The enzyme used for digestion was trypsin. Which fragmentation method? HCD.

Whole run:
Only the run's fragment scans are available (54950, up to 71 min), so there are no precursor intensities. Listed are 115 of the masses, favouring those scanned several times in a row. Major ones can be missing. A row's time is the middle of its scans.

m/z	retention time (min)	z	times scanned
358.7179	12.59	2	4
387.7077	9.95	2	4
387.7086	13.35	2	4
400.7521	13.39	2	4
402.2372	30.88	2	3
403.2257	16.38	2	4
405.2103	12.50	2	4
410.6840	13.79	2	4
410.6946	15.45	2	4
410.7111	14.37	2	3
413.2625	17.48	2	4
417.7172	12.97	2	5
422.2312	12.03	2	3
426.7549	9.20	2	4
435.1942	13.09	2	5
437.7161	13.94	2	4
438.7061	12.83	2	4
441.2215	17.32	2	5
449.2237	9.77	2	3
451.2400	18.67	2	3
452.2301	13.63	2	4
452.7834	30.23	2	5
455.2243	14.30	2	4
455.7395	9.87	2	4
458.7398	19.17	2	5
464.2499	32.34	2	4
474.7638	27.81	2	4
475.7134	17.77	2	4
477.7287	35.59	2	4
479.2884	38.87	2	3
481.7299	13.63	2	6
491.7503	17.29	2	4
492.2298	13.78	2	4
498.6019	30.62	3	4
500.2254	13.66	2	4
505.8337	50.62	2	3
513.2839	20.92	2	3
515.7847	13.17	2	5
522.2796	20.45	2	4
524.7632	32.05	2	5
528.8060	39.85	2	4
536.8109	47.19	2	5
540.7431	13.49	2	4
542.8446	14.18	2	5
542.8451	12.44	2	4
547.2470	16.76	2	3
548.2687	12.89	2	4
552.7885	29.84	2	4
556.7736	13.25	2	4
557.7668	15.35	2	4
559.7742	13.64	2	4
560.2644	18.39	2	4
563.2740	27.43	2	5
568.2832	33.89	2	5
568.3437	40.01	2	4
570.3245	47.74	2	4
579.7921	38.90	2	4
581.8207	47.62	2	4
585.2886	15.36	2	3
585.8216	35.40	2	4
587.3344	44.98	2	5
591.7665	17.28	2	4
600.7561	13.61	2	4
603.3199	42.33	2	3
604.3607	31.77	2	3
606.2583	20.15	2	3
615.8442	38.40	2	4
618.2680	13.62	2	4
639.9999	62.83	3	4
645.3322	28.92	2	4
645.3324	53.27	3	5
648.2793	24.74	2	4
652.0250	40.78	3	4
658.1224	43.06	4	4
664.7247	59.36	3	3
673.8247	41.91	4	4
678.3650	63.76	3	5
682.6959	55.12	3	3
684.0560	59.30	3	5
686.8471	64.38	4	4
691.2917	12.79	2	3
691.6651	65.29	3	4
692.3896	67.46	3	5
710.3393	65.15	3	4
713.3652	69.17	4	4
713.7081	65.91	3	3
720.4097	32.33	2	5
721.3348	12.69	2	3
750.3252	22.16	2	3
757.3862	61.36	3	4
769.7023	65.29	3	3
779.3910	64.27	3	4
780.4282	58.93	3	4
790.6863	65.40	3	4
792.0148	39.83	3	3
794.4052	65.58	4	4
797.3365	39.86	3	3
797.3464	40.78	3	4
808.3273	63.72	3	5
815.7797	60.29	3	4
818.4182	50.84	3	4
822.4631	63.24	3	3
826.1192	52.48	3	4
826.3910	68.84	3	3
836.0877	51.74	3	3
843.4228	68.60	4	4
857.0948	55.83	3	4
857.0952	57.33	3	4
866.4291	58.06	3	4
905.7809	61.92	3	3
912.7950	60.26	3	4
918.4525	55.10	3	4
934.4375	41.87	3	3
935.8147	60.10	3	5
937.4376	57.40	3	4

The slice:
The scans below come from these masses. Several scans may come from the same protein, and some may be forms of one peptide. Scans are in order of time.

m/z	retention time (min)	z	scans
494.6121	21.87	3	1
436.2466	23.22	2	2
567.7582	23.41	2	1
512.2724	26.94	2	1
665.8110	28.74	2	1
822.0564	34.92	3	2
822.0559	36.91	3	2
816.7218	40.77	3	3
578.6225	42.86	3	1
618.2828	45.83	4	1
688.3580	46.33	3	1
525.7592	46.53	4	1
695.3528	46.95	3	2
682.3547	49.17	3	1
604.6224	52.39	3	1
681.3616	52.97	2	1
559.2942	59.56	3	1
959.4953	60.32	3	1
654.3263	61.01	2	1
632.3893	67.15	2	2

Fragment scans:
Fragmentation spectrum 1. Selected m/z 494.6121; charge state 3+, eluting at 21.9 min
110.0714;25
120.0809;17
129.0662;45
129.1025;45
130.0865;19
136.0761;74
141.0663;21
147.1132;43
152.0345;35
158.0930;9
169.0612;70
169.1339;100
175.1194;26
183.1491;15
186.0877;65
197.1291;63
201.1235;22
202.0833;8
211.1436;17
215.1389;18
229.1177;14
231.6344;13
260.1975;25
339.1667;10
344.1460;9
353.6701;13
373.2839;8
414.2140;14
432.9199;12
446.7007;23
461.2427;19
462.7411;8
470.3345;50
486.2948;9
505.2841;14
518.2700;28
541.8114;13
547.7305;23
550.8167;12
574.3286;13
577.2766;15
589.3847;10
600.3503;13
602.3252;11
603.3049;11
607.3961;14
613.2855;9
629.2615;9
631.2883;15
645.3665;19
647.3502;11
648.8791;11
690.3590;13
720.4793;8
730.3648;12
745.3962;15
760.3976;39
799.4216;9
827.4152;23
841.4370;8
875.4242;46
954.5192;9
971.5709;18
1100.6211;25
Fragment annotation: y1 +K (147.1132); y2 +L (260.1975); y3 +L (373.2839); y4 +P (470.3345); y5 +H (607.3961); y6 +L (720.4793); y9++ +GGH (486.2948); y10 +E (1100.6211); y10++ (550.8167); y11++ +V (600.3503); y12++ +P (648.8791); y12+++ (432.9199); b2 +GQ (186.0877); y1-H2O (129.1025); y1-NH3 (130.0865); y10-H2O++ (541.8114); b2-NH3 (169.0612); b12-NH3++ (603.3049); a2 (158.0930); internal-PVEGGH (577.2766); immonium H (110.0714)
Sequences that fit: {"GQPVEGGHLHPLLK": "65%", "GQPVEGGHLHPILK": "35%"}
The I/L forms fit the peaks equally well.

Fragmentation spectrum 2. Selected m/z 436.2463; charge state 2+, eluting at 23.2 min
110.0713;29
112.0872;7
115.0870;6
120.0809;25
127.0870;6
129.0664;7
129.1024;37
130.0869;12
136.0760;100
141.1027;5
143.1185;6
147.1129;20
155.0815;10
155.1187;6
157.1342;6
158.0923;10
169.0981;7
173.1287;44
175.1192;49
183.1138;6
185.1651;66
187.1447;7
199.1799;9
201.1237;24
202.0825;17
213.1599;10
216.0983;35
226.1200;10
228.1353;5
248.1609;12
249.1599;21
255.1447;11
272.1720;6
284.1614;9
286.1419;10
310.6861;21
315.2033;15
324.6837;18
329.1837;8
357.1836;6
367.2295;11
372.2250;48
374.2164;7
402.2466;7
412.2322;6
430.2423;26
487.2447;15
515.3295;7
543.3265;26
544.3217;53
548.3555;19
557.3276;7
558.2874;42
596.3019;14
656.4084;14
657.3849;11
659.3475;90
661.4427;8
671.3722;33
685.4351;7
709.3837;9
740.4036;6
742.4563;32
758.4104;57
Fragment annotation: y1 +K (147.1129); y3 +PA (315.2033); y4 +G (372.2250); y6 +AD (558.2874); y7 +I (671.3722); y8 +S (758.4104); b2 +LS (201.1237); y1-H2O (129.1024); y1-NH3 (130.0869); b2-H2O (183.1138); a2 (173.1287); internal-GPA (226.1200)
Sequences that fit: {"LSIADGPAK": "99%"}

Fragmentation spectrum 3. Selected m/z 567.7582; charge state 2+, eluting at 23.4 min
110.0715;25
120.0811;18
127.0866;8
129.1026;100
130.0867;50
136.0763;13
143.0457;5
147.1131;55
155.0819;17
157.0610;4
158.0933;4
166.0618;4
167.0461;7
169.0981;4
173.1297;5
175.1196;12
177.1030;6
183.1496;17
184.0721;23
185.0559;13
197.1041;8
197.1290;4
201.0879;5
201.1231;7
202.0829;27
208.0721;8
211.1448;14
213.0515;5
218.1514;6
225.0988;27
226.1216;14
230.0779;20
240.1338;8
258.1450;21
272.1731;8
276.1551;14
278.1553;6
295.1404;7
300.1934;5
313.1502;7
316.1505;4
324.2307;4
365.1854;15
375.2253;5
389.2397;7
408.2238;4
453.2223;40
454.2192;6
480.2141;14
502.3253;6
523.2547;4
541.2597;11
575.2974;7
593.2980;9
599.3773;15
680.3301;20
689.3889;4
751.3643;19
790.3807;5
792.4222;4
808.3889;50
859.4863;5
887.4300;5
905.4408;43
Fragment annotation: y1 +K (147.1131); y2 +M (278.1553); y3 +S (365.1854); y4 +D (480.2141); y5 +I (593.2980); y6 +S (680.3301); y7 +A (751.3643); y8 +G (808.3889); y9 +P (905.4408); y9++ (453.2223); b2 +ND (230.0779); y1-H2O (129.1026); y1-NH3 (130.0867); y8-H2O (790.3807); y9-H2O (887.4300); b2-NH3 (213.0515); a2 (202.0829); internal-PG-CO (127.0866); internal-PG (155.0819); internal-SI-CO (173.1297); internal-SI (201.1231); internal-PGAS (313.1502); internal-SID (316.1505); internal-PGASID (541.2597)
Sequences that fit: {"NDPGASIDSMK": "99%"}

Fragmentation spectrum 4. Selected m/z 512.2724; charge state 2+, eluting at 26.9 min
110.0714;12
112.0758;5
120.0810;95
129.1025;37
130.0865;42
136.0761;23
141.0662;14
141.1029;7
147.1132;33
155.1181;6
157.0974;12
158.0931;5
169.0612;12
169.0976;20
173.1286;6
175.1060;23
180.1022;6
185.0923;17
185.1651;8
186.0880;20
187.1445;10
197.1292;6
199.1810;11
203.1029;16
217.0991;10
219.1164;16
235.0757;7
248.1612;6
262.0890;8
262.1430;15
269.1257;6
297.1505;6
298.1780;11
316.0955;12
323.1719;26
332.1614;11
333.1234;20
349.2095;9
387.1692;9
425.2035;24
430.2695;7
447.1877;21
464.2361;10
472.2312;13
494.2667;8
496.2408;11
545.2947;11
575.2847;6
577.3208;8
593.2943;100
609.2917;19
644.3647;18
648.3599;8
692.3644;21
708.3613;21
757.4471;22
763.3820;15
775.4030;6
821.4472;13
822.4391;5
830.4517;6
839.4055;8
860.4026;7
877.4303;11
Fragment annotation: y1 +K (147.1132); y4 +SM[+15.9949]L (494.2667); y5 +D (609.2917); y6 +V (708.3613); y7 +L (821.4472); b2 +TT (203.1029); b8 (877.4303); y1-H2O (129.1025); y1-NH3 (130.0865); y4-CH4SO (430.2695); y5-CH4SO (545.2947); y6-CH4SO (644.3647); y7-CH4SO (757.4471); b2-H2O (185.0923); b3-H2O (298.1780); a2 (175.1060)
Sequences that fit: {"TTLVDSM[+15.9949]LK": "99%"}

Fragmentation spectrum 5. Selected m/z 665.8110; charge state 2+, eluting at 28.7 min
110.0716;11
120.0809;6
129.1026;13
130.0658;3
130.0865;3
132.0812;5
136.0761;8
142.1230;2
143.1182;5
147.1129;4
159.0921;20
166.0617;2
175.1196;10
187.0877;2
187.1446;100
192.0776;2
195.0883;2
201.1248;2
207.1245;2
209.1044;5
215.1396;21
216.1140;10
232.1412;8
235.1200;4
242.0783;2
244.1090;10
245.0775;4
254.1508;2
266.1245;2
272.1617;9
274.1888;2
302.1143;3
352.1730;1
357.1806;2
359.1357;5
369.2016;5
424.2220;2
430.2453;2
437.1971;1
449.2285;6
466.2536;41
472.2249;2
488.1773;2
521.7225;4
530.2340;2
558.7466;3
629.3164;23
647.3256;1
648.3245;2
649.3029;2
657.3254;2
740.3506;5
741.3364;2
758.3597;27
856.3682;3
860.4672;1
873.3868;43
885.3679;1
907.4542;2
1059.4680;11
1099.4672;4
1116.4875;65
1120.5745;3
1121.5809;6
Fragment annotation: y1 +R (175.1196); y2 +G (232.1412); y3 +H (369.2016); y4 +P (466.2536); y5 +Y (629.3164); y6 +E (758.3597); y7 +D (873.3868); y7++ (437.1971); y8 +W (1059.4680); y8++ (530.2340); y9 +G (1116.4875); y9++ (558.7466); b2 +TL (215.1396); b3 +G (272.1617); y3-NH3 (352.1730); y4-NH3 (449.2285); y6-H2O (740.3506); y6-NH3 (741.3364); y7-NH3 (856.3682); y8-NH3++ (521.7225); b3-H2O (254.1508); a2 (187.1446); internal-HG (195.0883); internal-PH-CO (207.1245); internal-GW-CO (216.1140); internal-PH (235.1200); internal-GW (244.1090); internal-DE (245.0775); internal-WD (302.1143); internal-GWD (359.1357); internal-GWDE (488.1773); immonium H (110.0716); immonium Y (136.0761); immonium W (159.0921)
Sequences that fit: {"TLGWDEYPHGR": "50%", "TIGWDEYPHGR": "50%"}
The I/L forms fit the peaks equally well.

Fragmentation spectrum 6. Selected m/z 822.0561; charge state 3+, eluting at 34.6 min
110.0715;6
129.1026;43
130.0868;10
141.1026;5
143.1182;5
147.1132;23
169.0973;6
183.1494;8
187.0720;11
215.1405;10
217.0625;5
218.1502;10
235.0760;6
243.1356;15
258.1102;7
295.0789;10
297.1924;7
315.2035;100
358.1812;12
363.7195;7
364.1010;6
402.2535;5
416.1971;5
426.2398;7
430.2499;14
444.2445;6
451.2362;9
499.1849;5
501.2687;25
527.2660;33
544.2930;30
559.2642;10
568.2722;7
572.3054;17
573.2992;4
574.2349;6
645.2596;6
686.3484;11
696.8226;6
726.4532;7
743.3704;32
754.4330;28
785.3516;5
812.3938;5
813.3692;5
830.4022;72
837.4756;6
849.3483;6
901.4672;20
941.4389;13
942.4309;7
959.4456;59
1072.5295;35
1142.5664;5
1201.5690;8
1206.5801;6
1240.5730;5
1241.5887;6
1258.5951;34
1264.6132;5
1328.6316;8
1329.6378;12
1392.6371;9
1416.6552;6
Fragment annotation: y1 +K (147.1132); y2 +A (218.1502); y3 +P (315.2035); y4 +E (444.2445); y5 +G (501.2687); y6 +A (572.3054); y7 +N (686.3484); y8 +G (743.3704); y9 +S (830.4022); y10 +E (959.4456); y11 +L (1072.5295); y12 +E (1201.5690); y13 +G (1258.5951); y14 +A (1329.6378); y15 +S (1416.6552); b4 (430.2499); b5 +N (544.2930); b7 +PI (754.4330); b8 +M[+15.9949] (901.4672); b8++ (451.2362); b10++ +M[+15.9949]S (568.2722); b11 +A (1206.5801); b13 +GE (1392.6371); b13++ (696.8226); y1-H2O (129.1026); y1-NH3 (130.0868); y3-H2O (297.1924); y4-H2O (426.2398); y9-H2O (812.3938); y9-NH3 (813.3692); y10-H2O (941.4389); y13-H2O (1240.5730); b5-NH3 (527.2660); b10-H2O++ (559.2642); b11-CH4SO (1142.5664); b13-CH4SO (1328.6316); a4 (402.2535); internal-PA-CO (141.1026); internal-PA (169.0973); internal-GE (187.0720); internal-EL-CO (215.1405); internal-M[+15.9949]S-H2O (217.0625); internal-M[+15.9949]S (235.0760); internal-EL (243.1356); internal-AGE (258.1102); internal-M[+15.9949]M[+15.9949] (295.0789); internal-PIM[+15.9949] (358.1812); internal-MGIN (416.1971)
Sequences that fit: {"KMGINPIM[+15.9949]M[+15.9949]SAGELESGNAGEPAK": "99%"}

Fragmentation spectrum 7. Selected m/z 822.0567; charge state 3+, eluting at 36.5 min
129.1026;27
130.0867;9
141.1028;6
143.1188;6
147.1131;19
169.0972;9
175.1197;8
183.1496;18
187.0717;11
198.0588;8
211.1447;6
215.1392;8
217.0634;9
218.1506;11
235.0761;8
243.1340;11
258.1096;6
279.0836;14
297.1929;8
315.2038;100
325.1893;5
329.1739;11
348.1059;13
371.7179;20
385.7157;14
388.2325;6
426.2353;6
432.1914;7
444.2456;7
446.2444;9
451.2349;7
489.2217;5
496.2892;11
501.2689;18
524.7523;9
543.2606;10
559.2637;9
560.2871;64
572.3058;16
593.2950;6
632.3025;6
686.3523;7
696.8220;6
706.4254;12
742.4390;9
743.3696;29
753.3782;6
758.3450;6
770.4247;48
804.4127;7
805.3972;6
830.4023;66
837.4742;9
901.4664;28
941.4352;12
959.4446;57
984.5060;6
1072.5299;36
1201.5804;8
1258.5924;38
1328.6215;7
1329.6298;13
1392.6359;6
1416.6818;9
The same precursor as scan 6, but 2 min later. A modification may sit on another residue here, which would move the fragments between the two sites. Recurring here: that scan's y7, y8, y9, y10, y11, y12, y13 and y14.
Fragment annotation: y1 +K (147.1131); y2 +A (218.1506); y3 +P (315.2038); y4 +E (444.2456); y5 +G (501.2689); y6 +A (572.3058); y7 +N (686.3523); y8 +G (743.3696); y9 +S (830.4023); y10 +E (959.4446); y11 +L (1072.5299); y12 +E (1201.5804); y13 +G (1258.5924); y14 +A (1329.6298); b4 (446.2444); b5 +N (560.2871); b6++ +P (329.1739); b7 +I (770.4247); b7++ (385.7157); b8 +M (901.4664); b8++ (451.2349); b9++ +M[+15.9949] (524.7523); b12++ +SAG (632.3025); b13 +E (1392.6359); b13++ (696.8220); y1-H2O (129.1026); y1-NH3 (130.0867); y3-H2O (297.1929); y4-H2O (426.2353); y10-H2O (941.4352); b5-CH4SO (496.2892); b5-NH3 (543.2606); b7-CH4SO (706.4254); b9-CH4SO (984.5060); b10-H2O++ (559.2637); internal-PA-CO (141.1028); internal-PA (169.0972); internal-PI-CO (183.1496); internal-GE (187.0717); internal-PI (211.1447); internal-EL-CO (215.1392); internal-M[+15.9949]S-H2O (217.0634); internal-M[+15.9949]S (235.0761); internal-EL (243.1340); internal-AGE (258.1096); internal-MM[+15.9949] (279.0836); internal-INP (325.1893); internal-M[+15.9949]GIN (432.1914); internal-PIMM[+15.9949] (489.2217)
Sequences that fit: {"KM[+15.9949]GINPIMM[+15.9949]SAGELESGNAGEPAK": "99%"}

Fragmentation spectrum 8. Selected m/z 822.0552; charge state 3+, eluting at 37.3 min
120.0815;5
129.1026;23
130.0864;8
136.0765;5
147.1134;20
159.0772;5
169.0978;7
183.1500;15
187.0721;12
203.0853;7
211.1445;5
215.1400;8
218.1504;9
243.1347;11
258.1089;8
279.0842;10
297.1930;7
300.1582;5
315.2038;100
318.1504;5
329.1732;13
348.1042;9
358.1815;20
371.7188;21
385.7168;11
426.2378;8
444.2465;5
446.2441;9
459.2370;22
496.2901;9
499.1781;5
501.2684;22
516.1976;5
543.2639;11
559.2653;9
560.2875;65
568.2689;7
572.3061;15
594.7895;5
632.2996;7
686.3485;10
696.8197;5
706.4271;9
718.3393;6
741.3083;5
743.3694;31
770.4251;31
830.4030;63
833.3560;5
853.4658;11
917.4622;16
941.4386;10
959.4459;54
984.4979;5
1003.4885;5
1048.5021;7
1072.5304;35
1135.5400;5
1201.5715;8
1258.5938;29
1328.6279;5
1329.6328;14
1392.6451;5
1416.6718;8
Same precursor as scan 6, but 3 min later. A modification may sit on another residue here, which would move the fragments between the two sites. Recurring here: that scan's y8, y9, y10, y11, y12, y13, y14 and y15.
Fragment annotation: y1 +K (147.1134); y2 +A (218.1504); y3 +P (315.2038); y4 +E (444.2465); y5 +G (501.2684); y6 +A (572.3061); y7 +N (686.3485); y8 +G (743.3694); y9 +S (830.4030); y10 +E (959.4459); y11 +L (1072.5304); y12 +E (1201.5715); y13 +G (1258.5938); y14 +A (1329.6328); y15 +S (1416.6718); b4 (446.2441); b5 +N (560.2875); b6++ +P (329.1732); b7 +I (770.4251); b7++ (385.7168); b8 +M[+15.9949] (917.4622); b8++ (459.2370); b9 +M (1048.5021); b10 +S (1135.5400); b10++ (568.2689); b12++ +AG (632.2996); b13 +E (1392.6451); b13++ (696.8197); y1-H2O (129.1026); y1-NH3 (130.0864); y3-H2O (297.1930); y4-H2O (426.2378); y10-H2O (941.4386); b5-CH4SO (496.2901); b5-NH3 (543.2639); b7-CH4SO (706.4271); b8-CH4SO (853.4658); b9-CH4SO (984.4979); b10-H2O++ (559.2653); b11-H2O++ (594.7895); internal-SA (159.0772); internal-PA (169.0978); internal-PI-CO (183.1500); internal-GE (187.0721); internal-PI (211.1445); internal-EL-CO (215.1400); internal-EL (243.1347); internal-AGE (258.1089); internal-M[+15.9949]M (279.0842); internal-GEL (300.1582); internal-M[+15.9949]GI (318.1504); internal-PIM[+15.9949] (358.1815)
Sequences that fit: {"KM[+15.9949]GINPIM[+15.9949]MSAGELESGNAGEPAK": "98%"}

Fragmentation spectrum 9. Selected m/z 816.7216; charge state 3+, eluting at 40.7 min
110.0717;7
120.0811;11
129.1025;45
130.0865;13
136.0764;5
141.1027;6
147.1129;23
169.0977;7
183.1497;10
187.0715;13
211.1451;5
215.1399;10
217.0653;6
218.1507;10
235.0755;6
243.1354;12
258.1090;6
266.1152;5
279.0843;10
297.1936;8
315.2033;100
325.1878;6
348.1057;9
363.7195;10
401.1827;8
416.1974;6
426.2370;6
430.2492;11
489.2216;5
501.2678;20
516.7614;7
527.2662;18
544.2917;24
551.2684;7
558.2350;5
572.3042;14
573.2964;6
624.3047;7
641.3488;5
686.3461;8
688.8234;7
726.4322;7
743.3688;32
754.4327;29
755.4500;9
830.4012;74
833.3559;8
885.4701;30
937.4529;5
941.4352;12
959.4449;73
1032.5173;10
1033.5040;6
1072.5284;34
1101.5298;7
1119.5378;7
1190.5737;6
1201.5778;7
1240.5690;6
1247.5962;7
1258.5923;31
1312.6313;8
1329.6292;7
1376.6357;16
Relative to scan 8, the neutral mass is about 16.00 Da lighter. The peaks in common include that scan's y7, y8, y9, y10, y11, y12, y13 and y14. Moved by the same mass, divided by the ion's charge: scan 8's b4 to 430.2492, b5 to 544.2917, b7 to 754.4327, b10 to 1119.5378, b12++ to 624.3047.
Fragment annotation: y1 +K (147.1129); y2 +A (218.1507); y3 +P (315.2033); y5 +GE (501.2678); y6 +A (572.3042); y7 +N (686.3461); y8 +G (743.3688); y9 +S (830.4012); y10 +E (959.4449); y11 +L (1072.5284); y12 +E (1201.5778); y13 +G (1258.5923); y14 +A (1329.6292); b4 (430.2492); b5 +N (544.2917); b6 +P (641.3488); b7 +I (754.4327); b8 +M (885.4701); b9++ +M[+15.9949] (516.7614); b10 +S (1119.5378); b11 +A (1190.5737); b12 +G (1247.5962); b12++ (624.3047); b13 +E (1376.6357); b13++ (688.8234); y1-H2O (129.1025); y1-NH3 (130.0865); y3-H2O (297.1936); y4-H2O (426.2370); y10-H2O (941.4352); b5-NH3 (527.2662); b10-H2O (1101.5298); b10-H2O++ (551.2684); a7 (726.4322); internal-PA-CO (141.1027); internal-PA (169.0977); internal-PI-CO (183.1497); internal-GE (187.0715); internal-PI (211.1451); internal-EL-CO (215.1399); internal-M[+15.9949]S-H2O (217.0653); internal-M[+15.9949]S (235.0755); internal-EL (243.1354); internal-AGE (258.1090); internal-MM[+15.9949] (279.0843); internal-INP (325.1878); internal-MGIN (416.1974); internal-PIMM[+15.9949] (489.2216)
Sequences that fit: {"KMGINPIMM[+15.9949]SAGELESGNAGEPAK": "95%"}

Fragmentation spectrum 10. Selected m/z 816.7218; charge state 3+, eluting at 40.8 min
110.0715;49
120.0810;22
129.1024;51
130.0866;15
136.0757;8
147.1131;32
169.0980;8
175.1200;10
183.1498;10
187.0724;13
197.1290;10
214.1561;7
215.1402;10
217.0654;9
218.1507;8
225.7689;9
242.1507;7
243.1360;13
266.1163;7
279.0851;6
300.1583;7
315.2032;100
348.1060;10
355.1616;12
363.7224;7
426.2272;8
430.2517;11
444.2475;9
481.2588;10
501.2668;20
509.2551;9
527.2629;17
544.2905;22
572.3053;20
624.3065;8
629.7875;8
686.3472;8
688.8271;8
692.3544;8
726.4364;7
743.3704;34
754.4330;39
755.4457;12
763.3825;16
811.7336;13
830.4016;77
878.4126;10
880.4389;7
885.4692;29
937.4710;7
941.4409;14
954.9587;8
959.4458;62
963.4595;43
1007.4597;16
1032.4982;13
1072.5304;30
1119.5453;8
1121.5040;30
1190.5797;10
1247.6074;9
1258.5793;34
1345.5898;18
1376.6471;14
The same precursor as scan 9 and at about the same time. Shared peaks include that scan's y5, y6, y7, y8, y9, y10, y11 and y13.
Fragment annotation: y1 +K (147.1131); y2 +A (218.1507); y3 +P (315.2032); y4 +E (444.2475); y5 +G (501.2668); y6 +A (572.3053); y7 +N (686.3472); y8 +G (743.3704); y9 +S (830.4016); y10 +E (959.4458); y11 +L (1072.5304); y13 +GE (1258.5793); b4 (430.2517); b5 +N (544.2905); b7 +PI (754.4330); b8 +M (885.4692); b9 +M[+15.9949] (1032.4982); b10 +S (1119.5453); b11 +A (1190.5797); b12 +G (1247.6074); b12++ (624.3065); b13 +E (1376.6471); b13++ (688.8271); y1-H2O (129.1024); y1-NH3 (130.0866); y10-H2O (941.4409); b5-NH3 (527.2629); a7 (726.4364); internal-PA (169.0980); internal-GE (187.0724); internal-EL-CO (215.1402); internal-EL (243.1360); internal-MM[+15.9949] (279.0851); internal-GEL (300.1583); internal-AGEP (355.1616)
Sequences that fit: {"KMGINPIMM[+15.9949]SAGELESGNAGEPAK": "95%"}

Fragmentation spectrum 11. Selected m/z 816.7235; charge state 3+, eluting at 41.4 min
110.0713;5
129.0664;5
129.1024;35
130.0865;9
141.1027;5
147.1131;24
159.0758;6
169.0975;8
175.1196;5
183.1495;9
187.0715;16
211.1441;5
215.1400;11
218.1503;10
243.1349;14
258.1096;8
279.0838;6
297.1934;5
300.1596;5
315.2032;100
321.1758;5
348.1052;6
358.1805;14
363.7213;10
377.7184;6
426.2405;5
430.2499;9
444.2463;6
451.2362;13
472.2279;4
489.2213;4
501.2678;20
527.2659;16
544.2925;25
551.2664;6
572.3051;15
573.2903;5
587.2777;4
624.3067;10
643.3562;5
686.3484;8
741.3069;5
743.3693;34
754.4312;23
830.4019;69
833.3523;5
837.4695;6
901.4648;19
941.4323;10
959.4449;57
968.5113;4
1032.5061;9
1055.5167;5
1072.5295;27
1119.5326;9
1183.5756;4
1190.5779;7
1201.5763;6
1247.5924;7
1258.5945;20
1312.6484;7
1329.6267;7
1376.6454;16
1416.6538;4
The same precursor as scan 10. A modification may sit on another residue here, which would move the fragments between the two sites. Recurring here: scan 10's y5, y6, y7, y8, y9, y10, y11 and y13.
Fragment annotation: y1 +K (147.1131); y2 +A (218.1503); y3 +P (315.2032); y4 +E (444.2463); y5 +G (501.2678); y6 +A (572.3051); y7 +N (686.3484); y8 +G (743.3693); y9 +S (830.4019); y10 +E (959.4449); y11 +L (1072.5295); y12 +E (1201.5763); y13 +G (1258.5945); y14 +A (1329.6267); y15 +S (1416.6538); b4 (430.2499); b5 +N (544.2925); b6++ +P (321.1758); b7 +I (754.4312); b7++ (377.7184); b8 +M[+15.9949] (901.4648); b8++ (451.2362); b9 +M (1032.5061); b10 +S (1119.5326); b11 +A (1190.5779); b12 +G (1247.5924); b12++ (624.3067); b13 +E (1376.6454); y1-H2O (129.1024); y1-NH3 (130.0865); y3-H2O (297.1934); y4-H2O (426.2405); y10-H2O (941.4323); b5-NH3 (527.2659); b8-CH4SO (837.4695); b9-CH4SO (968.5113); b10-H2O++ (551.2664); b11-NH3++ (587.2777); b13-CH4SO (1312.6484); internal-AG (129.0664); internal-PA-CO (141.1027); internal-SA (159.0758); internal-PA (169.0975); internal-PI-CO (183.1495); internal-GE (187.0715); internal-PI (211.1441); internal-EL-CO (215.1400); internal-EL (243.1349); internal-AGE (258.1096); internal-M[+15.9949]M (279.0838); internal-PIM[+15.9949] (358.1805); internal-PIM[+15.9949]M (489.2213)
Sequences that fit: {"KMGINPIM[+15.9949]MSAGELESGNAGEPAK": "99%"}

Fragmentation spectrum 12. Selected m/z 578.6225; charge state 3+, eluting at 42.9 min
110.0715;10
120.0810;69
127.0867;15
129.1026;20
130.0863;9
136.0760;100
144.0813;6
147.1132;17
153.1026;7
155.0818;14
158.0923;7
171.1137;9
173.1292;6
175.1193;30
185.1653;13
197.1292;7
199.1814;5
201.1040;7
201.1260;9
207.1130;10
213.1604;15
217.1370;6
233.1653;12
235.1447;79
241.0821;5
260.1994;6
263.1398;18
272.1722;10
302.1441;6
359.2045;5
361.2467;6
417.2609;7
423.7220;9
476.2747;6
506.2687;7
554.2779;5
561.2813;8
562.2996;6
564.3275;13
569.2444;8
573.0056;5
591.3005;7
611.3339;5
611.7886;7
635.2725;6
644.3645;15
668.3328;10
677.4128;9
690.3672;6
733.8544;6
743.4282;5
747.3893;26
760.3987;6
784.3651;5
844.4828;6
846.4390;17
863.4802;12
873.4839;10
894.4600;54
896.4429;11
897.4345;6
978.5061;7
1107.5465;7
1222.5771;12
Fragment annotation: y1 +R (175.1193); y3 +NK (417.2609); y4 +F (564.3275); y5 +L (677.4128); y7 +GE (863.4802); y8 +D (978.5061); y9 +E (1107.5465); y9++ (554.2779); y10 +D (1222.5771); y10++ (611.7886); y11++ +L (668.3328); y12++ +M (733.8544); b2 +IG (171.1137); y1-NH3 (158.0923); b2-H2O (153.1026); immonium F (120.0810)
Sequences that fit: {"IGPMLDEDGELFNKR": "99%"}
Likely also present: YVFGVDDTLK [z=2] - y1 (147.1132); y2 (260.1994); b2 (263.1398); y3 (361.2467); y4 (476.2747); y5 (591.3005); y6 (690.3672); y7 (747.3893); y8 (894.4600)

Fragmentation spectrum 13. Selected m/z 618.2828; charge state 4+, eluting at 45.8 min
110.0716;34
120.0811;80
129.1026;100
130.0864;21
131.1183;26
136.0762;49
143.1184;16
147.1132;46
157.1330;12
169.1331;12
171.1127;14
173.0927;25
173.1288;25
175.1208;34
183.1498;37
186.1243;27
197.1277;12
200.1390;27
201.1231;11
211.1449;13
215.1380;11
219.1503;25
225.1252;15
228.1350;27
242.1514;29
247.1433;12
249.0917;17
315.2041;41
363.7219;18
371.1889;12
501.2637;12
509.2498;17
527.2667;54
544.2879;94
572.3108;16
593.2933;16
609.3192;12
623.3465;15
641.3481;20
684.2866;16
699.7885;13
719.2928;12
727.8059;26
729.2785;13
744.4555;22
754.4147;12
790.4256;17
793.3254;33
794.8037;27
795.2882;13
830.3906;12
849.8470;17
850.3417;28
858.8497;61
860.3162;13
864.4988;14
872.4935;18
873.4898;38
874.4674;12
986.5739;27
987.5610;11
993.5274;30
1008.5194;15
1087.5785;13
Against scan 7, this peptide measures about 5.95 Da heavier. Recurring here: that scan's y1, y3, y5, y6 and y9. Shifted by that mass, divided by the ion's charge: scan 7's b13++ to 699.7885.
Fragment annotation: y1 +K (147.1132); y3 +PA (315.2041); y5 +GE (501.2637); y6 +A (572.3108); y9 +SGN (830.3906); y14++ (684.2866); y15++ +S (727.8059); y16++ +M (793.3254); y17++ +M (858.8497); b5 (544.2879); b6 +P (641.3481); b7 +I (754.4147); b13++ (699.7885); y1-H2O (129.1026); y1-NH3 (130.0864); y2-H2O (200.1390); y2-NH3 (201.1231); y15-NH3++ (719.2928); y17-H2O++ (849.8470); y17-NH3++ (850.3417); b5-NH3 (527.2667)
Sequences that fit: {"KMGINPIMMSAGELESGNAGEPAK and a calcium ion in place of two protons (+37.947 Da), position not fixed by the fragments": "90%"}

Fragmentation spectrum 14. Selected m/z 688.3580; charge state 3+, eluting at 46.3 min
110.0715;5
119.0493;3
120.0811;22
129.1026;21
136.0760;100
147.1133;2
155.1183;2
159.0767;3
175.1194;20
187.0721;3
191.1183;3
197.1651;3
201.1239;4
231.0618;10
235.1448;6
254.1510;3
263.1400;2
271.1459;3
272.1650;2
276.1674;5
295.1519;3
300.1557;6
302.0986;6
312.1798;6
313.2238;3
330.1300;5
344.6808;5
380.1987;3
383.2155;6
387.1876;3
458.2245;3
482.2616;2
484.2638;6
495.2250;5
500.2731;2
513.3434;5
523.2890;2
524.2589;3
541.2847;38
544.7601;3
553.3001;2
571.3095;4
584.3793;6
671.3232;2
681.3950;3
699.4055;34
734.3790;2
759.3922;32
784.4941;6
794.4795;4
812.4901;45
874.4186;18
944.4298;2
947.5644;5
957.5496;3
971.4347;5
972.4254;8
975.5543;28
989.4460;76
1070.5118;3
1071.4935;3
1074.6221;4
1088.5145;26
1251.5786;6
Fragment annotation: y1 +R (175.1194); y2 +H (312.1798); y3 +A (383.2155); y4 +T (484.2638); y5 +G (541.2847); y5++ (271.1459); y6++ +F (344.6808); y7 +A (759.3922); y7++ (380.1987); y8 +D (874.4186); y9 +N[+0.9840] (989.4460); y9++ (495.2250); y10 +V (1088.5145); y10++ (544.7601); y11 +Y (1251.5786); b3 +KLA (313.2238); b5 +SL (513.3434); b6 +A (584.3793); b7 +D (699.4055); b8 +L (812.4901); b9 +Y (975.5543); b10 +V (1074.6221); y2-NH3 (295.1519); y5-NH3 (524.2589); y6-NH3 (671.3232); y9-H2O (971.4347); y9-NH3 (972.4254); y10-H2O (1070.5118); y10-NH3 (1071.4935); b7-H2O (681.3950); b8-H2O (794.4795); b9-H2O (957.5496); a8 (784.4941); a9 (947.5644); internal-AS (159.0767); internal-AD (187.0721); internal-SL (201.1239); internal-N[+0.9840]D (231.0618); internal-YV-CO (235.1448); internal-YV (263.1400); internal-LAD (300.1557); internal-N[+0.9840]DA (302.0986); internal-VN[+0.9840]D (330.1300); internal-SLAD (387.1876); immonium H (110.0715); immonium F (120.0811); immonium Y (136.0760)
Sequences that fit: {"KLASLADLYVN[+0.9840]DAFGTAHR": "99%"}

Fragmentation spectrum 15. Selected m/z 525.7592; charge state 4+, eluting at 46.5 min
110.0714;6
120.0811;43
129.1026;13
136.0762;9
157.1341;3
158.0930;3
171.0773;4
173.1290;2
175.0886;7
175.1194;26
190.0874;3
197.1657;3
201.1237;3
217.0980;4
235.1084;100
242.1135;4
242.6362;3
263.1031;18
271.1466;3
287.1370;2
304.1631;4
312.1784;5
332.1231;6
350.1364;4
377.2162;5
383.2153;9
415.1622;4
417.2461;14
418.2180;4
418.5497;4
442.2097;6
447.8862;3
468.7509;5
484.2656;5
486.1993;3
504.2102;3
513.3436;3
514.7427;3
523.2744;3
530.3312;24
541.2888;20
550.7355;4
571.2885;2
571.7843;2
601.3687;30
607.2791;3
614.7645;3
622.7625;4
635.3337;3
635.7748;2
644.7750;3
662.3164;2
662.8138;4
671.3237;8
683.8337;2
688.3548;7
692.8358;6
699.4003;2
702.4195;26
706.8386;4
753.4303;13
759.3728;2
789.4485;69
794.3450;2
Compared with scan 14, this peptide measures about 36.96 Da heavier. Shared peaks include scan 14's b5, b7, y1, y2, y3, y4, y5 and y5++.
Fragment annotation: y1 +R (175.1194); y2 +H (312.1784); y3 +A (383.2153); y4 +T (484.2656); y4++ (242.6362); y5 +G (541.2888); y5++ (271.1466); y6 +F (688.3548); y11++ (644.7750); y14++ +ADL (794.3450); b5 (513.3436); b7 +AD (699.4003); b12++ (671.3237); b13++ +A (706.8386); y1-NH3 (158.0930); y5-H2O (523.2744); y11-H2O++ (635.7748); b12-H2O++ (662.3164); b12-NH3++ (662.8138); immonium H (110.0714); immonium F (120.0811); immonium Y (136.0762)
Sequences that fit: {"KLASLADLYVNDAFGTAHR + a calcium ion in place of two protons (+37.947 Da) (site open)": "90%"}

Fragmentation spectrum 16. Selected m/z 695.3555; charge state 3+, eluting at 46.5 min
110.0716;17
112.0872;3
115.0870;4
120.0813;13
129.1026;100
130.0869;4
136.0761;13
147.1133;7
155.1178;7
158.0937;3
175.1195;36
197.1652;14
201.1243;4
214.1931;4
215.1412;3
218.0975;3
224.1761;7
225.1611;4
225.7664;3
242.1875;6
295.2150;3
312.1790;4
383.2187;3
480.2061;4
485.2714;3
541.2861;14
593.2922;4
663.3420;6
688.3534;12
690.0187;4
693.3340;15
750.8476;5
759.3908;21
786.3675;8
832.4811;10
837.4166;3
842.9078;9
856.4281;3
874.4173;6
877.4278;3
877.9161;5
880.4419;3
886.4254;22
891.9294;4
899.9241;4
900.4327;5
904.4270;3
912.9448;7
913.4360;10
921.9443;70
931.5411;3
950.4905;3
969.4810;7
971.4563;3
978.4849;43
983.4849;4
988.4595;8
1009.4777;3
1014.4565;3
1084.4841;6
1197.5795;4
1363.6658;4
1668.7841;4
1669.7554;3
Compared with scan 15, the neutral mass is about 15.96 Da lighter. Shared peaks include that scan's y1, y2, y3, y5 and y6. Shifted by that mass, divided by the ion's charge: that scan's b12++ to 663.3420, y14++ to 786.3675.
Fragment annotation: y1 +R (175.1195); y2 +H (312.1790); y3 +A (383.2187); y5 +GT (541.2861); y6 +F (688.3534); y7 +A (759.3908); y8 +D (874.4173); y9 +N (988.4595); y13++ (750.8476); y14++ +A (786.3675); y15++ +L (842.9078); y16++ +S (886.4254); y17++ +A (921.9443); y18++ +L (978.4849); b2 +KL (242.1875); b12++ (663.3420); y1-NH3 (158.0937); y16-H2O++ (877.4278); y16-NH3++ (877.9161); y17-H2O++ (912.9448); y17-NH3++ (913.4360); y18-H2O++ (969.4810); b2-H2O (224.1761); b2-NH3 (225.1611); b3-H2O (295.2150); a2 (214.1931); internal-SL (201.1243); immonium H (110.0716); immonium R-NH3 (112.0872); immonium F (120.0813); immonium Y (136.0761)
Sequences that fit: {"KLASLADLYVNDAFGTAHR and a sodium ion in place of a proton (+21.982 Da), position not fixed by the fragments": "90%"}

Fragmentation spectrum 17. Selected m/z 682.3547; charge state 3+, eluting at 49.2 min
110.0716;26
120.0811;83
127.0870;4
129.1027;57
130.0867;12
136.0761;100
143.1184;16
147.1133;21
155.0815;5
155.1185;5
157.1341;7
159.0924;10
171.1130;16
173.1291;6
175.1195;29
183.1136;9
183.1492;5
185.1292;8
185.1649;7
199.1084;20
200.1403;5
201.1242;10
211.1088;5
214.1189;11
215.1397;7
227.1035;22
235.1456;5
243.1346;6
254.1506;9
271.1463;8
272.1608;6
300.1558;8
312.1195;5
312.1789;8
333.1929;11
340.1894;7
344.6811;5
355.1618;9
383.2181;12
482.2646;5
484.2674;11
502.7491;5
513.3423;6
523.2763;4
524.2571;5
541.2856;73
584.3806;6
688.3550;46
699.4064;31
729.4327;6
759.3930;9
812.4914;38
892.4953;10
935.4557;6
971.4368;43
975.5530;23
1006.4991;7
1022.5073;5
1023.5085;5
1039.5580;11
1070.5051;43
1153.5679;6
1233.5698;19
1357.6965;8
Relative to scan 14, the neutral mass is about 18.01 Da lighter. The peaks in common include scan 14's y1, y2, y3, y4, y5, y5++, y6++ and y7. Moved by the same mass: scan 14's y9 to 971.4368, y10 to 1070.5051, y11 to 1233.5698.
Fragment annotation: y1 +R (175.1195); y2 +H (312.1789); y3 +A (383.2181); y4 +T (484.2674); y5 +G (541.2856); y5++ (271.1463); y6 +F (688.3550); y6++ (344.6811); y7 +A (759.3930); y9 +N[-17.0265]D (971.4368); y10 +V (1070.5051); y11 +Y (1233.5698); b5 (513.3423); b6 +A (584.3806); b7 +D (699.4064); b8 +L (812.4914); b9 +Y (975.5530); b13 (1357.6965); y5-H2O (523.2763); y5-NH3 (524.2571); internal-LA-CO (157.1341); internal-SL-CO (173.1291); internal-SL-H2O (183.1136); internal-LA (185.1292); internal-SL (201.1242); internal-LAS-H2O (254.1506); internal-LAS (272.1608); internal-LAD (300.1558); internal-VN[-17.0265]D (312.1195); immonium H (110.0716); immonium F (120.0811); immonium Y (136.0761)
Sequences that fit: {"KLASLADLYVN[-17.0265]DAFGTAHR": "75%"}

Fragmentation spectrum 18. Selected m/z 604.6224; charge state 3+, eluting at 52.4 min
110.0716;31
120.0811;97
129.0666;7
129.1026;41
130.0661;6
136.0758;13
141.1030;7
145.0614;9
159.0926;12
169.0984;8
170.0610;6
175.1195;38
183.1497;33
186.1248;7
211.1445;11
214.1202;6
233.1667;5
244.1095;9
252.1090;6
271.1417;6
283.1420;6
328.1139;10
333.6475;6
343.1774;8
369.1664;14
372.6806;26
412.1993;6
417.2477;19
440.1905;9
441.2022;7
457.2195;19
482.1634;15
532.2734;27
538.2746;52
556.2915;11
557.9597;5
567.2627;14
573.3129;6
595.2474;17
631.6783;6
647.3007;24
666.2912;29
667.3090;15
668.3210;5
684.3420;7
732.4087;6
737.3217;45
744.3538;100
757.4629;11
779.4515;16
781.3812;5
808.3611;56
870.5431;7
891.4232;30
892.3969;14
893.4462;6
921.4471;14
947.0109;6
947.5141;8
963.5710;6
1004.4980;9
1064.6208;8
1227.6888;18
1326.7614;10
Fragment annotation: y1 +R (175.1195); y3 +LE (417.2477); y4 +D (532.2734); y5 +D (647.3007); y6 +P (744.3538); y6++ (372.6806); y7 +F (891.4232); y8 +L (1004.4980); y9++ +A (538.2746); b2 +HN (252.1090); b4 +DD (482.1634); b5 +I (595.2474); b6 +A (666.2912); b6++ (333.6475); b7 +A (737.3217); b7++ (369.1664); b8 +A (808.3611); b9 +L (921.4471); a9 (893.4462); internal-AAA (214.1202); internal-PDD (328.1139); internal-PDDL (441.2022); immonium H (110.0716); immonium F (120.0811)
Sequences that fit: {"HNDDIAAALFPDDLER": "99%"}

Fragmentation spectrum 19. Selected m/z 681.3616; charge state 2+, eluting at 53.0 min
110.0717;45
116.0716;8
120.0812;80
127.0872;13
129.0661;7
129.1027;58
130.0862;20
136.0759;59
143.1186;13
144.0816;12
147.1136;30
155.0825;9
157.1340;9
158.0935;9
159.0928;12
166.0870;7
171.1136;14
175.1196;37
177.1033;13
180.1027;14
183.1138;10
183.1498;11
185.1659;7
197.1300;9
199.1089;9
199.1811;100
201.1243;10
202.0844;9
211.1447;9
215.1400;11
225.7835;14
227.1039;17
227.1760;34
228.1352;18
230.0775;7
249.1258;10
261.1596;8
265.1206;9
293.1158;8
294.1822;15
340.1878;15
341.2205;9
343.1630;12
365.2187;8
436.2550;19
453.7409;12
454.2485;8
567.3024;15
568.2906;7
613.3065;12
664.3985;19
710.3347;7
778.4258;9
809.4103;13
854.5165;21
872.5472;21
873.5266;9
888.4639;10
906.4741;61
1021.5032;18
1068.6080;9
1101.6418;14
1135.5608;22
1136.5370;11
Fragment annotation: y1 +K (147.1136); y2 +F (294.1822); y3 +A (365.2187); y4 +A (436.2550); y5 +M (567.3024); y7 +EL (809.4103); y8 +P (906.4741); y8++ (453.7409); y9 +D (1021.5032); y10 +N (1135.5608); b2 +IL (227.1760); b3 +N (341.2205); y1-H2O (129.1027); y1-NH3 (130.0862); y8-H2O (888.4639); a2 (199.1811); internal-PE-CO (199.1089); internal-ND-CO (202.0844); internal-PE (227.1039); internal-LN (228.1352); internal-ND (230.0775); internal-PEL (340.1878); internal-LND (343.1630); internal-PELMAA (613.3065); immonium F (120.0812)
Sequences that fit: {"ILNDPELMAAFK": "99%"}

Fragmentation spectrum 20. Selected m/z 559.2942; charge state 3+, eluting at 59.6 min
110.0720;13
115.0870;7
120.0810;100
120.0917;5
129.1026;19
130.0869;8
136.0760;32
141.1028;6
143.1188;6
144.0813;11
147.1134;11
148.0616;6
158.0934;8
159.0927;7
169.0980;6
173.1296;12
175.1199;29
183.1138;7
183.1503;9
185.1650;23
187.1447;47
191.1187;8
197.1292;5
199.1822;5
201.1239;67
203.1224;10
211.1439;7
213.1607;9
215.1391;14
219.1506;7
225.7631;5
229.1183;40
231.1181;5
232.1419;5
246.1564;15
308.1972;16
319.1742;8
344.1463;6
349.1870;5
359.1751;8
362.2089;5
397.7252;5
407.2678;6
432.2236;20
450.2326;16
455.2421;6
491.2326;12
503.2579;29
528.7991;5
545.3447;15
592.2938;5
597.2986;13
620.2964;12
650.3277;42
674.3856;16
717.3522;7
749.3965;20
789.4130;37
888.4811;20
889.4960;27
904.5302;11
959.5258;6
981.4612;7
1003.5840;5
Fragment annotation: y1 +R (175.1199); y2 +A (246.1564); y4 +GE (432.2236); y5 +A (503.2579); y6 +F (650.3277); y7 +V (749.3965); y9 +PI (959.5258); y10++ +P (528.7991); b2 +TI (215.1391); b5 +EEF (620.2964); b6 +P (717.3522); y1-NH3 (158.0934); b2-H2O (197.1292); a2 (187.1447); internal-PPI (308.1972); internal-PPIV (407.2678); immonium F (120.0810)
Sequences that fit: {"TIEEFPPIVFAGEAR": "99%"}

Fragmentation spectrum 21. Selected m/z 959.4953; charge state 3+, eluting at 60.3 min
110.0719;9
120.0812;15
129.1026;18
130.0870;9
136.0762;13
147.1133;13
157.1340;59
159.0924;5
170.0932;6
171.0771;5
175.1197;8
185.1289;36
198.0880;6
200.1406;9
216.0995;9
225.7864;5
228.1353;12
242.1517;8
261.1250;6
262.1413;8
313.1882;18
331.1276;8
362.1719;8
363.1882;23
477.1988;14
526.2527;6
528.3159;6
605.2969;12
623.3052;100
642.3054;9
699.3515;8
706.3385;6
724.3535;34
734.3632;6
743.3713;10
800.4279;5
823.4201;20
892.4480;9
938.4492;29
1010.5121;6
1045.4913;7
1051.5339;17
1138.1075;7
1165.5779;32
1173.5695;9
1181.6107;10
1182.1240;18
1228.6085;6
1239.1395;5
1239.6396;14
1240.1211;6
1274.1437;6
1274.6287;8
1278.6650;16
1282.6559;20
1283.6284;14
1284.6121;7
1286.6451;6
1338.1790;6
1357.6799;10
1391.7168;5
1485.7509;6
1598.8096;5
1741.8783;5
Fragment annotation: y1 +K (147.1133); y2 +D (262.1413); y3 +T (363.1882); y4 +Y (526.2527); y5 +P (623.3052); y6 +T (724.3535); y7 +V (823.4201); y8 +D (938.4492); y9 +L (1051.5339); y10 +N (1165.5779); y11 +L (1278.6650); y20++ (1138.1075); y21++ +S (1181.6107); y22++ +D (1239.1395); y23++ +S (1282.6559); b2 +AL (185.1289); b3 +Q (313.1882); b13 (1357.6799); b14 +Q (1485.7509); b14++ (743.3713); b15 +L (1598.8096); y1-H2O (129.1026); y1-NH3 (130.0870); y5-H2O (605.2969); y6-H2O (706.3385); y23-NH3++ (1274.1437); y24-NH3++ (1338.1790); b14-H2O++ (734.3632); a2 (157.1340); internal-QS-H2O (198.0880); internal-LN-CO (200.1406); internal-QS (216.0995); internal-LN (228.1353); internal-LQ (242.1517); internal-PY (261.1250); internal-QSD (331.1276); internal-TPY (362.1719); internal-PYTD (477.1988); immonium Y (136.0762); y22++ isotope (1239.6396)
Sequences that fit: {"ALQSDSGTVNRVEQLLNLDVTPYTDK": "99%"}

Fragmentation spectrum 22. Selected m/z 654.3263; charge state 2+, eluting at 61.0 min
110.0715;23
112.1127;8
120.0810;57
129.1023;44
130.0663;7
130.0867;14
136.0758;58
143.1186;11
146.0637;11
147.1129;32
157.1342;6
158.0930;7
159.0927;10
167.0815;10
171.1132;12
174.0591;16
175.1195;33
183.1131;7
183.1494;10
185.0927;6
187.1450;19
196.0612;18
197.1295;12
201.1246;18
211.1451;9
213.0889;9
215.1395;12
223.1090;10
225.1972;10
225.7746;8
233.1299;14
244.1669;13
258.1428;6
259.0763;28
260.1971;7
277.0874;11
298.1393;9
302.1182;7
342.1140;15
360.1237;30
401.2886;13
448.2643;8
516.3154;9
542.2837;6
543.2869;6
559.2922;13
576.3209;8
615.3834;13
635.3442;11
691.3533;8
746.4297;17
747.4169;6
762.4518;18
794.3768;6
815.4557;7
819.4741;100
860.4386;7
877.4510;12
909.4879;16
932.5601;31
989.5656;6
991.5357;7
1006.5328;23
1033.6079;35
Fragment annotation: y1 +K (147.1129); y2 +L (260.1971); y4 +GM (448.2643); y5 +Q (576.3209); y7 +GI (746.4297); y8 +Y (909.4879); y9 +P (1006.5328); b1 +[+42.0106]-M (174.0591); b2 +Q (302.1182); y1-H2O (129.1023); y1-NH3 (130.0867); y5-NH3 (559.2922); a1 (146.0637); immonium Y (136.0758)
Sequences that fit: {"[+42.0106]-MQPYGIQGMLK": "99%"}

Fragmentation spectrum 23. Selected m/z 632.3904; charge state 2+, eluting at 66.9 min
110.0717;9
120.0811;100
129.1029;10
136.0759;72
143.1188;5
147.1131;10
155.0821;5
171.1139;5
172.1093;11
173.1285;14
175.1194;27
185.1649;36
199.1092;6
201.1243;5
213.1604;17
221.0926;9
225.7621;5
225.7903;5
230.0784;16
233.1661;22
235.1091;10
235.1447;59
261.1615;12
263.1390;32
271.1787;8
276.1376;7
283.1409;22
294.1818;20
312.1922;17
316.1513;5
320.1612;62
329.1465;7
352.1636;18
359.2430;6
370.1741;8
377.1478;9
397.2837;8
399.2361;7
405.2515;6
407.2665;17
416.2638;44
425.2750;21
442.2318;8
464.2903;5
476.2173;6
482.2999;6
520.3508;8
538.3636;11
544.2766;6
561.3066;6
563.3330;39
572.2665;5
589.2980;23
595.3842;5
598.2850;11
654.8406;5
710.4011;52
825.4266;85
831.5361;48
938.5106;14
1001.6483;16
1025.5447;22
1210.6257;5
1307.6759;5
Fragment annotation: y1 +K (147.1131); y2 +F (294.1818); y3 +L (407.2665); y4 +I (520.3508); y7 +PTL (831.5361); y9 +GL (1001.6483); b2 +VY (263.1390); b3 +G (320.1612); y1-H2O (129.1029); a2 (235.1447); internal-GL-CO (143.1188); internal-GL (171.1139); internal-PT (199.1092); internal-YG (221.0926); internal-LF-CO (233.1661); internal-LF (261.1615); internal-LPT (312.1922); internal-LPTL (425.2750); internal-PTLIL (538.3636); immonium F (120.0811); immonium Y (136.0759)
Sequences that fit: {"VYGLPTLILFK": "99%"}
Likely also present: IVDNFPGQSIDFFGALR [z=3] - y1 (175.1194); b2 (213.1604); y3 (359.2430); y4 (416.2638); b4 (442.2318); y5 (563.3330); b5 (589.2980); y6 (710.4011); y7 (825.4266); y8 (938.5106); y9 (1025.5447); y11 (1210.6257); y12 (1307.6759)

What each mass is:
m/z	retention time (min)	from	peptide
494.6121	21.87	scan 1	GQPVEGGHLHPLLK (I or L uncertain)
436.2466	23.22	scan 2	LSIADGPAK
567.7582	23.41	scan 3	NDPGASIDSMK
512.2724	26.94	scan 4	TTLVDSM[+15.9949]LK
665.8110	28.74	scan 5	TLGWDEYPHGR (I or L uncertain)
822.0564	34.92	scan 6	KMGINPIM[+15.9949]M[+15.9949]SAGELESGNAGEPAK
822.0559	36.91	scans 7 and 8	KM[+15.9949]GINPIMM[+15.9949]SAGELESGNAGEPAK
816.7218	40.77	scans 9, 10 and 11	KMGINPIM[+15.9949]MSAGELESGNAGEPAK
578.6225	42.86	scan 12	IGPMLDEDGELFNKR
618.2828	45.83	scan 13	KMGINPIMMSAGELESGNAGEPAK with a calcium ion in place of two protons (+37.947 Da) (unlocalised)
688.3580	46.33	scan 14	KLASLADLYVN[+0.9840]DAFGTAHR
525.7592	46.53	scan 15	KLASLADLYVNDAFGTAHR with a calcium ion in place of two protons (+37.947 Da); the site is not settled
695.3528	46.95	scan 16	KLASLADLYVNDAFGTAHR with a sodium ion in place of a proton (+21.982 Da) (unlocalised)
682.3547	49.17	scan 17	KLASLADLYVN[-17.0265]DAFGTAHR (uncertain)
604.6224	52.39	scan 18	HNDDIAAALFPDDLER
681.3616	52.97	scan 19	ILNDPELMAAFK
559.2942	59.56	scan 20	TIEEFPPIVFAGEAR
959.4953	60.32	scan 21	ALQSDSGTVNRVEQLLNLDVTPYTDK
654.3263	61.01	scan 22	[+42.0106]-MQPYGIQGMLK
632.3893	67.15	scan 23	VYGLPTLILFK